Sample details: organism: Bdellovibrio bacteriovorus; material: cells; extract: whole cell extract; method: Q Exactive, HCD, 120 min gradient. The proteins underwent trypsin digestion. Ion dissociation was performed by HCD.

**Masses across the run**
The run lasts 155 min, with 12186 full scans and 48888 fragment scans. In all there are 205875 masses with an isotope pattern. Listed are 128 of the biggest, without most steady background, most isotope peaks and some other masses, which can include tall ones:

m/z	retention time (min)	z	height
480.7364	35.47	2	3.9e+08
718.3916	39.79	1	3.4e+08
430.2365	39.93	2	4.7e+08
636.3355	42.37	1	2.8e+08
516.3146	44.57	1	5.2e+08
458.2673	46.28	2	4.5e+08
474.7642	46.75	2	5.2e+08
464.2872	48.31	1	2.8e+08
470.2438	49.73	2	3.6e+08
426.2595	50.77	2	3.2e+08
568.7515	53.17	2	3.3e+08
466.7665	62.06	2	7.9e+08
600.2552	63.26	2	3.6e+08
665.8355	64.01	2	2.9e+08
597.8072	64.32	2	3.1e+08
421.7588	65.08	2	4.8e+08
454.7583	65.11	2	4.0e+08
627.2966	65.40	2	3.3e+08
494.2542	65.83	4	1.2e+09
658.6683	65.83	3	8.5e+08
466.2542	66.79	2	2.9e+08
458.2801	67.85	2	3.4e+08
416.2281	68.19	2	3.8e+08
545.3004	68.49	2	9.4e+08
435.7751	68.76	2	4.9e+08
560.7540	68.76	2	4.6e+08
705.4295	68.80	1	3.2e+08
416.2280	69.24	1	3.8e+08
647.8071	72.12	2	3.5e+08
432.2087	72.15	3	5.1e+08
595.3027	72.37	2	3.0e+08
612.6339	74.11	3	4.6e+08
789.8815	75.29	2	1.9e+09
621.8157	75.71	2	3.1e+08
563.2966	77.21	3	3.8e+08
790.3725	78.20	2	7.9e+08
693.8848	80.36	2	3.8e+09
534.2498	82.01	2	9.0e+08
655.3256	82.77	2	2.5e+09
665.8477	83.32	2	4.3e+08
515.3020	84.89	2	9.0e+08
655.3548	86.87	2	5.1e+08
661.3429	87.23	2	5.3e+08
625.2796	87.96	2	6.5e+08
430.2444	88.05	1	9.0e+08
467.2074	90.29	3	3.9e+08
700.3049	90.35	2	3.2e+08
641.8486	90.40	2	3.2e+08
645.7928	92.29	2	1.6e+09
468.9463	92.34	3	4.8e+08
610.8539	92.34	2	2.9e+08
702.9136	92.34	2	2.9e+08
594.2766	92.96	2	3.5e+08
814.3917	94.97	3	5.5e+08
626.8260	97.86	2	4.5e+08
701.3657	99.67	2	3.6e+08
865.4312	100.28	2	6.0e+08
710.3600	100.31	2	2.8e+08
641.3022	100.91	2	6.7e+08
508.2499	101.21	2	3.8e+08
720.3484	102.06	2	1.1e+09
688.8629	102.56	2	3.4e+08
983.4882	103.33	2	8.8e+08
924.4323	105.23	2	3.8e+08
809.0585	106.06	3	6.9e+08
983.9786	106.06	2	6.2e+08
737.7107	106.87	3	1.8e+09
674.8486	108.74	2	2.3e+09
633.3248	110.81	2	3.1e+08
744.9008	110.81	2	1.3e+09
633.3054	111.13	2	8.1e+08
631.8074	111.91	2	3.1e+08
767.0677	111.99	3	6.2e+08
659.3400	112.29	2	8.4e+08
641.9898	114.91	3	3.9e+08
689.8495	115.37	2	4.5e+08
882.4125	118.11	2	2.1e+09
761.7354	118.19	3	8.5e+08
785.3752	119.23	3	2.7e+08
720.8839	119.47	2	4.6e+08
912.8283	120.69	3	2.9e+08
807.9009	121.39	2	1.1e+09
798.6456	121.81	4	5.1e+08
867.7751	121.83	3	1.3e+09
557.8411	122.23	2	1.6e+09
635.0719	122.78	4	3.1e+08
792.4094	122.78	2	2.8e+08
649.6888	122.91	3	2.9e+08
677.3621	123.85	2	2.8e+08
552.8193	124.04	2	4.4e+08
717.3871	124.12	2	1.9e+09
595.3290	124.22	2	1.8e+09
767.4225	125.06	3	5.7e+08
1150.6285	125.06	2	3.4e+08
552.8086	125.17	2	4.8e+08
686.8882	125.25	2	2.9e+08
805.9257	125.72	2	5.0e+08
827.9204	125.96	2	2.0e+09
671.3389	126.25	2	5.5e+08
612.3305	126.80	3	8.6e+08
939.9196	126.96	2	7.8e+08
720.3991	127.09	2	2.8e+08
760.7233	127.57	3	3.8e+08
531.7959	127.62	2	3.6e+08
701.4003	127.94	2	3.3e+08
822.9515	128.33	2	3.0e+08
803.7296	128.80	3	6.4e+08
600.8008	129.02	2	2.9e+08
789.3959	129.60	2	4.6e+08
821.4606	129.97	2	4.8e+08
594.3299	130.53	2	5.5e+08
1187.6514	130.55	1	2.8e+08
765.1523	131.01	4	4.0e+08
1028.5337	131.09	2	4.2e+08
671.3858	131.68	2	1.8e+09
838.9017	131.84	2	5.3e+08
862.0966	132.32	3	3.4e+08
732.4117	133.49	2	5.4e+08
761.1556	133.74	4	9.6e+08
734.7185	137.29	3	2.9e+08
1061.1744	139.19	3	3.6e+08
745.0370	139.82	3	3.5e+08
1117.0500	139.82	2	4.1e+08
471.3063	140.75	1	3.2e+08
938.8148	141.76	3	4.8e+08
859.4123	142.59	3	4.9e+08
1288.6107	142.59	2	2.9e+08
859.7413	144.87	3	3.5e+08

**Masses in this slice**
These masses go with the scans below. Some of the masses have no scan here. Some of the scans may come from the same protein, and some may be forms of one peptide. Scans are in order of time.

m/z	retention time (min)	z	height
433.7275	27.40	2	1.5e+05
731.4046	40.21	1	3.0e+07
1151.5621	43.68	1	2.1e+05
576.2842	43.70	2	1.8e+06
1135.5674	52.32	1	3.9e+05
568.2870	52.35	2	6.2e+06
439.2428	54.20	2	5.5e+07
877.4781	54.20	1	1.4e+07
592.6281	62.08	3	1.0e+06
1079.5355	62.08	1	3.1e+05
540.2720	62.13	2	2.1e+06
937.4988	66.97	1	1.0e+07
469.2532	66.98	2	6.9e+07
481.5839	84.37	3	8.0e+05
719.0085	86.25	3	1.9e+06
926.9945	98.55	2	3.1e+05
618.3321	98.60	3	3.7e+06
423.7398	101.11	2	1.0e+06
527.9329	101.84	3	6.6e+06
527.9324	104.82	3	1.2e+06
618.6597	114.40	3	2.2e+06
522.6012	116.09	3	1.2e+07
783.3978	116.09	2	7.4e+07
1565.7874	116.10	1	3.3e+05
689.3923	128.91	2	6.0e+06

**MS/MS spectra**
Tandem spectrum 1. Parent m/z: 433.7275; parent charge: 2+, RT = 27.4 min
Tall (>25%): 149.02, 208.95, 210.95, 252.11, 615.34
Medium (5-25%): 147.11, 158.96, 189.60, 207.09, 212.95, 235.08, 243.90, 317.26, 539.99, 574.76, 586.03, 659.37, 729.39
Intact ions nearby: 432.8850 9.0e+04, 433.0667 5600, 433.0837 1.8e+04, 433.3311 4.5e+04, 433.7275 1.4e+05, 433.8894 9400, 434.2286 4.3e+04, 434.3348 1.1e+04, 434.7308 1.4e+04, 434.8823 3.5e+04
Best candidate: HNPATQAK
Conf.: highly likely
Next best: none in contention
Matched peaks:
ion	m/z
y1	147.11
y6	615.34
y7	729.39
b2	252.11
b2-NH3	235.08

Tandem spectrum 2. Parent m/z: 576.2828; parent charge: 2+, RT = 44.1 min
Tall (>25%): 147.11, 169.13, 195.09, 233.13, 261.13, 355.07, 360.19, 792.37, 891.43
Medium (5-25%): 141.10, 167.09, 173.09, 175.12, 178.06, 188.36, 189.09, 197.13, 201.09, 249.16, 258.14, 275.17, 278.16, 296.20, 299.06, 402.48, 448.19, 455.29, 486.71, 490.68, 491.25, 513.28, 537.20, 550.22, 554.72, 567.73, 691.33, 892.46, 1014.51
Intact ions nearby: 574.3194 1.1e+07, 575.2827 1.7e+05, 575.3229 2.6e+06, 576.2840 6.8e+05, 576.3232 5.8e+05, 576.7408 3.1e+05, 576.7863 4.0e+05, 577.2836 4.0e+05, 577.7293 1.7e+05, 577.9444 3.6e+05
Best candidate: M(ox)LVTAESEQK
Conf.: almost certain
Next best: none in contention
Matched peaks:
ion	m/z
y1	147.11
y2	275.17
y4	491.25
y6	691.33
y7	792.37
y8	891.43
b2	261.13
b3	360.19
y2-NH3	258.14
b2-CH4SO	197.13
b3-CH4SO	296.20
a2	233.13
int TA	173.09
int AE	201.09

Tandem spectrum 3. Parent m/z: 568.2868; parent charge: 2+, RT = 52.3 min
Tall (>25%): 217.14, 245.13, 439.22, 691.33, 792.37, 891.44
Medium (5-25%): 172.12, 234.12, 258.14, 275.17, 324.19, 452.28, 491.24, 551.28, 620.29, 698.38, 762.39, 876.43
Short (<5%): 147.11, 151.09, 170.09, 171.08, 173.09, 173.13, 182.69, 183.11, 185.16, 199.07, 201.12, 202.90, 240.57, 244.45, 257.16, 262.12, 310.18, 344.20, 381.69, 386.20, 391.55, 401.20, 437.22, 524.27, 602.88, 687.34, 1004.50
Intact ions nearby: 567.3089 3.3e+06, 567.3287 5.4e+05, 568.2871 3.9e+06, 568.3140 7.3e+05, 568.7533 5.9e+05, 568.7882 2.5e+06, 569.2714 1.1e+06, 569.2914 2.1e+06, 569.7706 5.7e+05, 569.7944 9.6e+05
Compared with scan 2, this peptide measures about 15.99 Da lighter. The peaks in common include that scan's y1, y2, y4, y6, y7 and y8. Moved by the same mass: scan 2's b2 to 245.13, b3 to 344.20.
Best candidate: MLVTAESEQK
Conf.: almost certain
Next best: none in contention
Matched peaks:
ion	m/z
y1	147.11
y2	275.17
y4	491.24
y5	620.29
y6	691.33
y7	792.37
y8	891.44
b2	245.13
b3	344.20
y2-H2O	257.16
y2-NH3	258.14
y3-H2O	386.20
y8-H2O++	437.22
a2	217.14
int TA	173.09
int VT-CO	173.13
int VT-H2O	183.11
int VT	201.12
int VTAE	401.20

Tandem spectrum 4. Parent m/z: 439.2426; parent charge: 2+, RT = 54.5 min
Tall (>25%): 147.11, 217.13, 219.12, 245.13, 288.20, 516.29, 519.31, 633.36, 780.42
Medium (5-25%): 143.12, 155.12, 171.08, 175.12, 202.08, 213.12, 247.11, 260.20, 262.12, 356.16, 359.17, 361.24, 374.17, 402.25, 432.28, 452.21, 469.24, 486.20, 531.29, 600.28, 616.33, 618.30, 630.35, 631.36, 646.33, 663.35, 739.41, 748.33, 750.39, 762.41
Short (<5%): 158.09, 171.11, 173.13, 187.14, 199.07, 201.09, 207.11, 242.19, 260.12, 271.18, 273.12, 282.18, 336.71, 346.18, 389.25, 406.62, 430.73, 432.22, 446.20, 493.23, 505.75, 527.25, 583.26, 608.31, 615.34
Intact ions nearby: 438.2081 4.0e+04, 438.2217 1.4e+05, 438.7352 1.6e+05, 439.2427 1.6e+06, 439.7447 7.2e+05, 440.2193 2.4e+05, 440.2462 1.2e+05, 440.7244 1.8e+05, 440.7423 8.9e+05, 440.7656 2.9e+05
Best candidate: PFNSATLK
Conf.: almost certain
Next best: none in contention
Matched peaks:
ion	m/z
y1	147.11
y2	260.20
y3	361.24
y4	432.28
y5	519.31
y6	633.36
y7	780.42
b2	245.13
b3	359.17
b4	446.20
y2-H2O	242.19
y6-H2O	615.34
y6-NH3	616.33
y7-H2O	762.41
b6-H2O	600.28
a2	217.13
precursor-NH3++	430.73
int NS	202.08
int SAT	260.12
int FN	262.12
int NSA	273.12
int NSAT	374.17

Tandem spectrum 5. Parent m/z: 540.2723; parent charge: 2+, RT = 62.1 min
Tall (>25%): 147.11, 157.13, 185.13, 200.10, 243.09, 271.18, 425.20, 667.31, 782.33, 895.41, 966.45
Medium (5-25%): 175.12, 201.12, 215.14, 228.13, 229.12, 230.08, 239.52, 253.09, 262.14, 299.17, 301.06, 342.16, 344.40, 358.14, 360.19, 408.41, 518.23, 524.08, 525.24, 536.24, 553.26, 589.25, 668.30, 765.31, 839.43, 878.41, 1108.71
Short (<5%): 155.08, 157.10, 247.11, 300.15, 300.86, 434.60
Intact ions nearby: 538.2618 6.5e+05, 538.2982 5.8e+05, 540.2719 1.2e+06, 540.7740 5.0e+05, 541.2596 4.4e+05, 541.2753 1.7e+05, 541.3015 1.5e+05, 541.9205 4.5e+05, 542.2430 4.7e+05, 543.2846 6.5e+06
Best candidate: IALDNQYDK
Conf.: almost certain
Next best: none in contention
Matched peaks:
ion	m/z
y1	147.11
y2	262.14
y3	425.20
y4	553.26
y5	667.31
y6	782.33
y7	895.41
y8	966.45
b2	185.13
y4-NH3	536.24
y6-NH3	765.31
a2	157.13
int LD-CO	201.12
int LD	229.12
int DN	230.08
int DNQ	358.14

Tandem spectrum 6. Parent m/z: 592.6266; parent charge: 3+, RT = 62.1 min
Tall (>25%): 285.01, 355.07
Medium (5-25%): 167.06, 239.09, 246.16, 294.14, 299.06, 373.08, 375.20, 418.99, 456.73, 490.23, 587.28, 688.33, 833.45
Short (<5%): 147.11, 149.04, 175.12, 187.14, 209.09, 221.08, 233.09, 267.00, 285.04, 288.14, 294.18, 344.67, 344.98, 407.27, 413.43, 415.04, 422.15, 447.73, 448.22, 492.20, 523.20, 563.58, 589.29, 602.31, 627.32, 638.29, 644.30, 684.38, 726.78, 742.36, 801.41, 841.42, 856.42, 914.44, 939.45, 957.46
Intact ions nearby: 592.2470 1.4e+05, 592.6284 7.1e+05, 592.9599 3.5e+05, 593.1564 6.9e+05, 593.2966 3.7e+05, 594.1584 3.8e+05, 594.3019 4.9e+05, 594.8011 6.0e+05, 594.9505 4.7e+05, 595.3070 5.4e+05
Best candidate: no peptide assigned

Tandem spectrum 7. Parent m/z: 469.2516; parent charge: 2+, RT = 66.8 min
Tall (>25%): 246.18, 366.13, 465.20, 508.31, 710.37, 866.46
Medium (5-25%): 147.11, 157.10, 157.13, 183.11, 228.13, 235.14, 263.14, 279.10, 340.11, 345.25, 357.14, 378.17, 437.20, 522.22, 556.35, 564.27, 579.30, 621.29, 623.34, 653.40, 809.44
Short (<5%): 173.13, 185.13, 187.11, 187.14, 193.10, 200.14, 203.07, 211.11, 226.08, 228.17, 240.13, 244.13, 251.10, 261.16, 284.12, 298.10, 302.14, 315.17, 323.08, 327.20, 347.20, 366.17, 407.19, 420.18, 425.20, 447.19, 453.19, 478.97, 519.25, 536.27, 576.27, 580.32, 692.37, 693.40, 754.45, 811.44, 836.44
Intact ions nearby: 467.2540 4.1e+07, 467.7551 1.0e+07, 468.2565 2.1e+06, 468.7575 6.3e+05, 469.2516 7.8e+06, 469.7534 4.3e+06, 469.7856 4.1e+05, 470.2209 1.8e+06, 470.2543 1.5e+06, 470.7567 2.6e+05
Best candidate: AGVSDYVVK
Conf.: almost certain
Next best: none in contention
Matched peaks:
ion	m/z
y1	147.11
y2	246.18
y3	345.25
y4	508.31
y5	623.34
y6	710.37
y7	809.44
y8	866.46
b3	228.13
b4	315.17
y2-H2O	228.17
a3	200.14
int GV	157.10
int VS	187.11
int SD	203.07
int YV-CO	235.14
int GVS	244.13
int DY-CO	251.10
int YV	263.14
int DY	279.10
int VSD-H2O	284.12
int VSD	302.14
int SDY	366.13
int DYV	378.17
int VSDY	465.20

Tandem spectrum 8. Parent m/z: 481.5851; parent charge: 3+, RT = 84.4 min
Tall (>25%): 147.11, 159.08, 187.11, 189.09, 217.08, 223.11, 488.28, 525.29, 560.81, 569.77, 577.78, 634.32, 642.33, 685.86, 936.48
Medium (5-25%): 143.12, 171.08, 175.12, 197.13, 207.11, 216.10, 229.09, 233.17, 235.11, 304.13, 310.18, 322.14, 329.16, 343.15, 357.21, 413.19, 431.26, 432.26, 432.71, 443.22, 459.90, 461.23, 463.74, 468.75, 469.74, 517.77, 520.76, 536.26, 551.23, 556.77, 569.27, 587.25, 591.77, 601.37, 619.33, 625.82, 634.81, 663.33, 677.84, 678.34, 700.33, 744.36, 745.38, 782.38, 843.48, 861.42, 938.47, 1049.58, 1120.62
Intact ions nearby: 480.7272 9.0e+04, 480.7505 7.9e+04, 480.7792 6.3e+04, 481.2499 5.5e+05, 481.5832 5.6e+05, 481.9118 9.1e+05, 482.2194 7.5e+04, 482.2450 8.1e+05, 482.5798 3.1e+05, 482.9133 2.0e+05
Best candidate: no reliable match

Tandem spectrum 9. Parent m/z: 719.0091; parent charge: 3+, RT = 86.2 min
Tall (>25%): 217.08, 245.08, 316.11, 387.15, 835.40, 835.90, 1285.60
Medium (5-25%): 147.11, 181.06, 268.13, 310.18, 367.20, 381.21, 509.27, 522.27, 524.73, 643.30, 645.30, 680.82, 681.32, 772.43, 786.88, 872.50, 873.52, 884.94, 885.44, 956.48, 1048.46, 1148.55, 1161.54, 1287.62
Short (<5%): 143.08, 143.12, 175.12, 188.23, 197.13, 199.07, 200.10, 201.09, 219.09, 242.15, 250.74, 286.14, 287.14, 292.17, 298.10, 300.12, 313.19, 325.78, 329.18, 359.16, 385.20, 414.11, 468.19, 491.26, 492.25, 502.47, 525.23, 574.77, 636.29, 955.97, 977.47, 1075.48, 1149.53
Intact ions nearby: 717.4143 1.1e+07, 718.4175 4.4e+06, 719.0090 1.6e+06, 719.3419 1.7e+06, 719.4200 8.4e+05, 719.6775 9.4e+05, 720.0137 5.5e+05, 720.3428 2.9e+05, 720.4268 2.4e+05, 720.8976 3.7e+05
Best candidate: no reliable match

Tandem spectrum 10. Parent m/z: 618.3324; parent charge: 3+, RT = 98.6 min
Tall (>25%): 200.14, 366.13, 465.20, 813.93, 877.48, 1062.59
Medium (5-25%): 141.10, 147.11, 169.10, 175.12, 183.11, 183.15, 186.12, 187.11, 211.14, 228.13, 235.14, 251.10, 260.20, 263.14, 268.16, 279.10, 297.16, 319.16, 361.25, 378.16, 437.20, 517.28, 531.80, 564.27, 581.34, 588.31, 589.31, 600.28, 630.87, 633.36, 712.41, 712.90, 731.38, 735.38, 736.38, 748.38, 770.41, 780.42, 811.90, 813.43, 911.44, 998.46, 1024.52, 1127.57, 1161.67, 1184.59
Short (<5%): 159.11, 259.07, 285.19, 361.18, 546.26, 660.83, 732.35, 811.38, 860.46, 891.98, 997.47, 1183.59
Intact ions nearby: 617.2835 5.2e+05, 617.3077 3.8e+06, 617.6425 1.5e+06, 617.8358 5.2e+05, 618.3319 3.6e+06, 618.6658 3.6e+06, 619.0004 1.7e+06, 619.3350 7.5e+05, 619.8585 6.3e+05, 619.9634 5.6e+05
Relative to scan 7, this peptide measures about 915.49 Da heavier. The peaks in common include that scan's b3 and y1. Moved by the same mass: that scan's y2 to 1161.67 (y10 here).
Best candidate: AGVSDYVVK(cam)PFNSATLK
Conf.: highly likely
Next best: none in contention
Matched peaks:
ion	m/z
y1	147.11
y2	260.20
y3	361.25
y6	633.36
y7	780.42
y8	877.48
y9	1062.59
y9++	531.80
y10	1161.67
y10++	581.34
y11++	630.87
y14++	813.43
b3	228.13
b4-H2O	297.16
a3	200.14
int SDY	366.13
int DYV	378.16
int VSDY	465.20
y14++ M+1	813.93

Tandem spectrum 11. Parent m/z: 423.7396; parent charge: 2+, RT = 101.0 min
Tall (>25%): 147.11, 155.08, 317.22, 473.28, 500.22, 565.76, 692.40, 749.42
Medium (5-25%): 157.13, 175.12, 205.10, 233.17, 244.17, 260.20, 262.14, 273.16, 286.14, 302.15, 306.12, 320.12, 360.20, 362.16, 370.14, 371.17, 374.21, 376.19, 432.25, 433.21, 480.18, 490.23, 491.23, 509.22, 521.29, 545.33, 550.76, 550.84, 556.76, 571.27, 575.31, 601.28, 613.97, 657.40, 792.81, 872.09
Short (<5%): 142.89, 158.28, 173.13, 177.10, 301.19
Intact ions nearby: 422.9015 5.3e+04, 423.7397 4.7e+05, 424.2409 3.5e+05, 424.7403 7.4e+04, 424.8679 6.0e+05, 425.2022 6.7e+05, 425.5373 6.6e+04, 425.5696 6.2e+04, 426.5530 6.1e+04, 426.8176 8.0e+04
Best candidate: PGFLDGLK
Conf.: almost certain
Next best: none in contention
Matched peaks:
ion	m/z
y1	147.11
y2	260.20
y3	317.22
y4	432.25
y5	545.33
y6	692.40
y7	749.42
b2	155.08
b3	302.15
int GF-CO	177.10
int GF	205.10
int LDG	286.14
int FLD	376.19
int GFLD	433.21

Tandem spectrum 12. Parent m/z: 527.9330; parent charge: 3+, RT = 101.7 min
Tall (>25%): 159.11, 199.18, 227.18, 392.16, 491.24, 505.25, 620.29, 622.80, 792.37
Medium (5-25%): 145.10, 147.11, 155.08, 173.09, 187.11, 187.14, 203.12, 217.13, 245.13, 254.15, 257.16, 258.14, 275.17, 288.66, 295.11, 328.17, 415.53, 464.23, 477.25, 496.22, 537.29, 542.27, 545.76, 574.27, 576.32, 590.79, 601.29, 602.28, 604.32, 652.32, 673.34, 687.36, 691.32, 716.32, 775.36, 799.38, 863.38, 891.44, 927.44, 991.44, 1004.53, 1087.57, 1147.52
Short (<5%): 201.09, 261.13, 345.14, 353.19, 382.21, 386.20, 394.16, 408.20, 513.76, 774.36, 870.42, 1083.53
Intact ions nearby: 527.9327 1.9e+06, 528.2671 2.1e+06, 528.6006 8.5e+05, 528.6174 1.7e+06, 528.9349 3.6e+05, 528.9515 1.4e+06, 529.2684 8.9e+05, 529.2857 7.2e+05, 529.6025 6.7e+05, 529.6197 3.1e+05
Compared with scan 2, this peptide measures about 430.23 Da heavier. Shared peaks include that scan's y1, y2, y4, y6, y7 and y8.
Best candidate: SVPFM(ox)LVTAESEQK
Conf.: almost certain
Next best: none in contention
Matched peaks:
ion	m/z
y1	147.11
y2	275.17
y4	491.24
y5	620.29
y6	691.32
y7	792.37
y8	891.44
y9	1004.53
b2	187.11
y2-H2O	257.16
y2-NH3	258.14
y3-H2O	386.20
y5-H2O	602.28
y7-H2O	774.36
y10-CH4SO	1087.57
b6-H2O	673.34
a2	159.11
int SEQ	345.14
int PFM(ox)	392.16
int FM(ox)L	408.20
int PFM(ox)L	505.25
int PFM(ox)LV	604.32
Probable second peptide in the scan: IILPGVGAFDHAM(ox)AR (3+), giving b2 227.18, y4 464.23, y5 601.29, y6 716.32, y7 863.38, y9 991.44

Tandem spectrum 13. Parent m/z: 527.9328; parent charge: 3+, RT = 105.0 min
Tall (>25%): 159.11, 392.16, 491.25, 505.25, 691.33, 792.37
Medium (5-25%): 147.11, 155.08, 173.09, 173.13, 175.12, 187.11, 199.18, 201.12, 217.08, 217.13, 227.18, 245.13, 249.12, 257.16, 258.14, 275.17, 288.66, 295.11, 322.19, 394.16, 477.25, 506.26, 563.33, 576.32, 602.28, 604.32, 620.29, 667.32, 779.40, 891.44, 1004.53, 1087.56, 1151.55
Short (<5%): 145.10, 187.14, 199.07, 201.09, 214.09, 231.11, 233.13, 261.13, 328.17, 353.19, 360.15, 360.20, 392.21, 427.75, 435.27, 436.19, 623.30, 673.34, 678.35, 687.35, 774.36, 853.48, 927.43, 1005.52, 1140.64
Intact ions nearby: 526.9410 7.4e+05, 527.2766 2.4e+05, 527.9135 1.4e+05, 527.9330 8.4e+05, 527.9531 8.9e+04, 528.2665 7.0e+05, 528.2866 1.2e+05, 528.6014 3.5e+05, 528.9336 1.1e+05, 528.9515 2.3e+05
Same precursor as scan 12, but 3 min later. Shared peaks include scan 12's y1, y2, y4, y5, y6, y7, y8 and y9.
Best candidate: SVPFM(ox)LVTAESEQK
Conf.: almost certain
Next best: none in contention
Matched peaks:
ion	m/z
y1	147.11
y2	275.17
y4	491.25
y5	620.29
y6	691.33
y7	792.37
y8	891.44
y9	1004.53
y10	1151.55
b2	187.11
y2-H2O	257.16
y2-NH3	258.14
y5-H2O	602.28
y7-H2O	774.36
y10-CH4SO	1087.56
b6-H2O	673.34
a2	159.11
int TA-CO	145.10
int TA-H2O	155.08
int TA	173.09
int VT-CO	173.13
int ES-H2O	199.07
int AE	201.09
int VT	201.12
int ES	217.08
int PF-CO	217.13
int M(ox)L-CO	233.13
int PF	245.13
int M(ox)L	261.13
int FM(ox)	295.11
int M(ox)LV	360.20
int PFM(ox)	392.16
int PFM(ox)L	505.25
int PFM(ox)LV	604.32

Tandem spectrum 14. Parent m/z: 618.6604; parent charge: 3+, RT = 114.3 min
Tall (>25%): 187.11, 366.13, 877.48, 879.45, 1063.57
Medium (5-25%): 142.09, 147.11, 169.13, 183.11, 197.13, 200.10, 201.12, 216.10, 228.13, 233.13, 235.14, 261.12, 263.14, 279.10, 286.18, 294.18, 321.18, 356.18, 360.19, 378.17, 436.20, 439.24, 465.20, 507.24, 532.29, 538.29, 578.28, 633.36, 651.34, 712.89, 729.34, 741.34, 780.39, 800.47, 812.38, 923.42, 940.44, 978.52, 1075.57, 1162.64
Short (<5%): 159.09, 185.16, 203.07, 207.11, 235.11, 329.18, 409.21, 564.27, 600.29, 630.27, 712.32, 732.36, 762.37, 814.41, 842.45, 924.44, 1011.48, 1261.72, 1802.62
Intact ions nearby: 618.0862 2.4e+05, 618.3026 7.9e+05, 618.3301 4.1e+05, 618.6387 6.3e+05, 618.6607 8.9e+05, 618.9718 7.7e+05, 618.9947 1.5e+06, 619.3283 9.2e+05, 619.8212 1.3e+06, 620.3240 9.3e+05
Against scan 10, the neutral mass is about 0.98 Da heavier. Recurring here: that scan's b3, y1, y6 and y8. Moved by the same mass, divided by the ion's charge: that scan's y9 to 1063.57, y9++ to 532.29, y10 to 1162.64.
Best candidate: AGVSDYVVK(cm)PFNSATLK
Conf.: more likely than not
Next best: none in contention
Matched peaks:
ion	m/z
y1	147.11
y6	633.36
y8	877.48
y8++	439.24
y9	1063.57
y9++	532.29
y10	1162.64
y11	1261.72
y12++	712.89
b3	228.13
int ATL	286.18
int SDY	366.13
int DYV	378.17
int VSDY	465.20

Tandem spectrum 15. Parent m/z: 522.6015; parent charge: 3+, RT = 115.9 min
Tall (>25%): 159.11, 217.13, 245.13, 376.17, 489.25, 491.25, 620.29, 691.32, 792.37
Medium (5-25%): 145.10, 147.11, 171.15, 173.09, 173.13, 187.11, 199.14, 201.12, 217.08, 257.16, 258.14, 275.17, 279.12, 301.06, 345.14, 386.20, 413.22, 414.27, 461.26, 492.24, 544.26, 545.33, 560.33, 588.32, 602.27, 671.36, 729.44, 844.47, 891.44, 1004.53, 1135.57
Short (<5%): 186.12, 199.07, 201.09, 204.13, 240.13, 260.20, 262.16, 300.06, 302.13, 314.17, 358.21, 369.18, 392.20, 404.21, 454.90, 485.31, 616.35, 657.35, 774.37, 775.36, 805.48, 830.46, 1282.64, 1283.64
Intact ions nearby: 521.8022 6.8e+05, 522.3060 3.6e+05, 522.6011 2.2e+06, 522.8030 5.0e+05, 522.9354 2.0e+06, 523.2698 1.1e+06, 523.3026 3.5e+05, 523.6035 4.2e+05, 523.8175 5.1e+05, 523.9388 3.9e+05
Relative to scan 13, the neutral mass is about 15.99 Da lighter. Recurring here: that scan's y1, y2, y4, y5, y6, y7, y8 and y9. Shifted by that mass: scan 13's y10 to 1135.57.
Best candidate: SVPFMLVTAESEQK
Conf.: almost certain
Next best: none in contention
Matched peaks:
ion	m/z
y1	147.11
y2	275.17
y3	404.21
y4	491.25
y5	620.29
y6	691.32
y7	792.37
y8	891.44
y9	1004.53
y10	1135.57
y11	1282.64
b2	187.11
y2-H2O	257.16
y2-NH3	258.14
y3-H2O	386.20
y5-H2O	602.27
y5-NH3++	302.13
y7-H2O	774.37
b4-H2O	413.22
b5-H2O	544.26
b6-H2O	657.35
a2	159.11
int TA-CO	145.10
int TA	173.09
int VT-CO	173.13
int ES-H2O	199.07
int AE	201.09
int VT	201.12
int ES	217.08
int PF-CO	217.13
int PF	245.13
int FM	279.12
int SEQ	345.14
int PFM	376.17
int FML	392.20
int PFML	489.25
int PFMLV	588.32
y11 M+1	1283.64
Probable second peptide in the scan: VVDLMAPLGK (2+), giving b2 199.14, y2 204.13, b3 314.17, y4 414.27, y5 485.31, y6 616.35

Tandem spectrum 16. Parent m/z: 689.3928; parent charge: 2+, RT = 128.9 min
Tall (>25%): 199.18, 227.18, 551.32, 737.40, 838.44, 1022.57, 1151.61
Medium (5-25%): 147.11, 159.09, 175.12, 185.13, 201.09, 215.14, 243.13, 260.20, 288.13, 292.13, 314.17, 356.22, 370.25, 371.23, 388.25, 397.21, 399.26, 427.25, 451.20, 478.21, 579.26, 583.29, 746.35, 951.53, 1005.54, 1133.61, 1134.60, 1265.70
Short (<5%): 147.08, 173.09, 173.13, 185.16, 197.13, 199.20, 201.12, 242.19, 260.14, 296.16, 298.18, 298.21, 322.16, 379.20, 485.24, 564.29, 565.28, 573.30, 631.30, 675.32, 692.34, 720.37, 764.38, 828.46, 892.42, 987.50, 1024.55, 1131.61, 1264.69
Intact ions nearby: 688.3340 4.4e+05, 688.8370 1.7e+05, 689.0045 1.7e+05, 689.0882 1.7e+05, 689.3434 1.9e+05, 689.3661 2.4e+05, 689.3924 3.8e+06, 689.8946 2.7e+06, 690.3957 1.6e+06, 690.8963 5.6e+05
Best candidate: LLEALTWYQLK
Conf.: almost certain
Next best: none in contention
Matched peaks:
ion	m/z
y1	147.11
y2	260.20
y3	388.25
y4	551.32
y5	737.40
y6	838.44
y7	951.53
y8	1022.57
y9	1151.61
y10	1264.69
b2	227.18
b3	356.22
b4	427.25
y2-H2O	242.19
y3-H2O	370.25
y3-NH3	371.23
y5-NH3	720.37
y8-NH3	1005.54
a2	199.18
a4	399.26
int EA-CO	173.09
int AL	185.13
int LT-H2O	197.13
int EA	201.09
int LT	215.14
int LE	243.13
int TW-CO	260.14
int TW	288.13
int YQ	292.13
int LEA-H2O	296.16
int LEA	314.17
int TWY	451.20
int WYQ	478.21
int TWYQ	579.26
imm(W)	159.09
y10 M+1	1265.70

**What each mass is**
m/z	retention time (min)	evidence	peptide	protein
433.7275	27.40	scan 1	HNPATQAK	cheY
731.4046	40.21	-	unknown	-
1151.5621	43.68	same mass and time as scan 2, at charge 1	M(ox)LVTAESEQK	cheY
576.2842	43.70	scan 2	M(ox)LVTAESEQK	cheY
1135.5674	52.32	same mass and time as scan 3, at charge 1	MLVTAESEQK	cheY
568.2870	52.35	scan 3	MLVTAESEQK	cheY
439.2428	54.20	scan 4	PFNSATLK	cheY
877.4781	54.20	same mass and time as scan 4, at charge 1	PFNSATLK	cheY
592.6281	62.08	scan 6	unknown	-
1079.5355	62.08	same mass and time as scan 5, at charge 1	IALDNQYDK	menC
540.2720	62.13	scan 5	IALDNQYDK	menC
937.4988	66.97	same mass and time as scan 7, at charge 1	AGVSDYVVK	cheY
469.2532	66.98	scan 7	AGVSDYVVK	cheY
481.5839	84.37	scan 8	unknown	-
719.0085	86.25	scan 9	unknown	-
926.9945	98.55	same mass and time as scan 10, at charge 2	AGVSDYVVK(cam)PFNSATLK	cheY
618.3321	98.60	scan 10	AGVSDYVVK(cam)PFNSATLK	cheY
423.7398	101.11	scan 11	PGFLDGLK	menC
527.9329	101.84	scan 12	SVPFM(ox)LVTAESEQK	cheY
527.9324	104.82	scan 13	SVPFM(ox)LVTAESEQK	cheY
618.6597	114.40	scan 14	AGVSDYVVK(cm)PFNSATLK (uncertain)	cheY, if the peptide is right
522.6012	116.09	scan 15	SVPFMLVTAESEQK	cheY
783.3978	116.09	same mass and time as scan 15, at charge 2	SVPFMLVTAESEQK	cheY
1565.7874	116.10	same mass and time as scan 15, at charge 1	SVPFMLVTAESEQK	cheY
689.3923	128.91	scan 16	LLEALTWYQLK	menC

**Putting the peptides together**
- Scans 1, 2, 3, 4, 7, 10, 12, 13 and 15: 6 peptides of Chemotaxis protein CheY (cheY, Q6MM23). These scans cover residues 98-111, 119-135 and 145-152 of its 154 residues. Scan 14 may belong here too.
- Scans 5, 11 and 16: 3 peptides of o-succinylbenzoate synthase (menC, Q6MQC7). These scans cover residues 113-120, 203-211 and 318-328 of its 330 residues.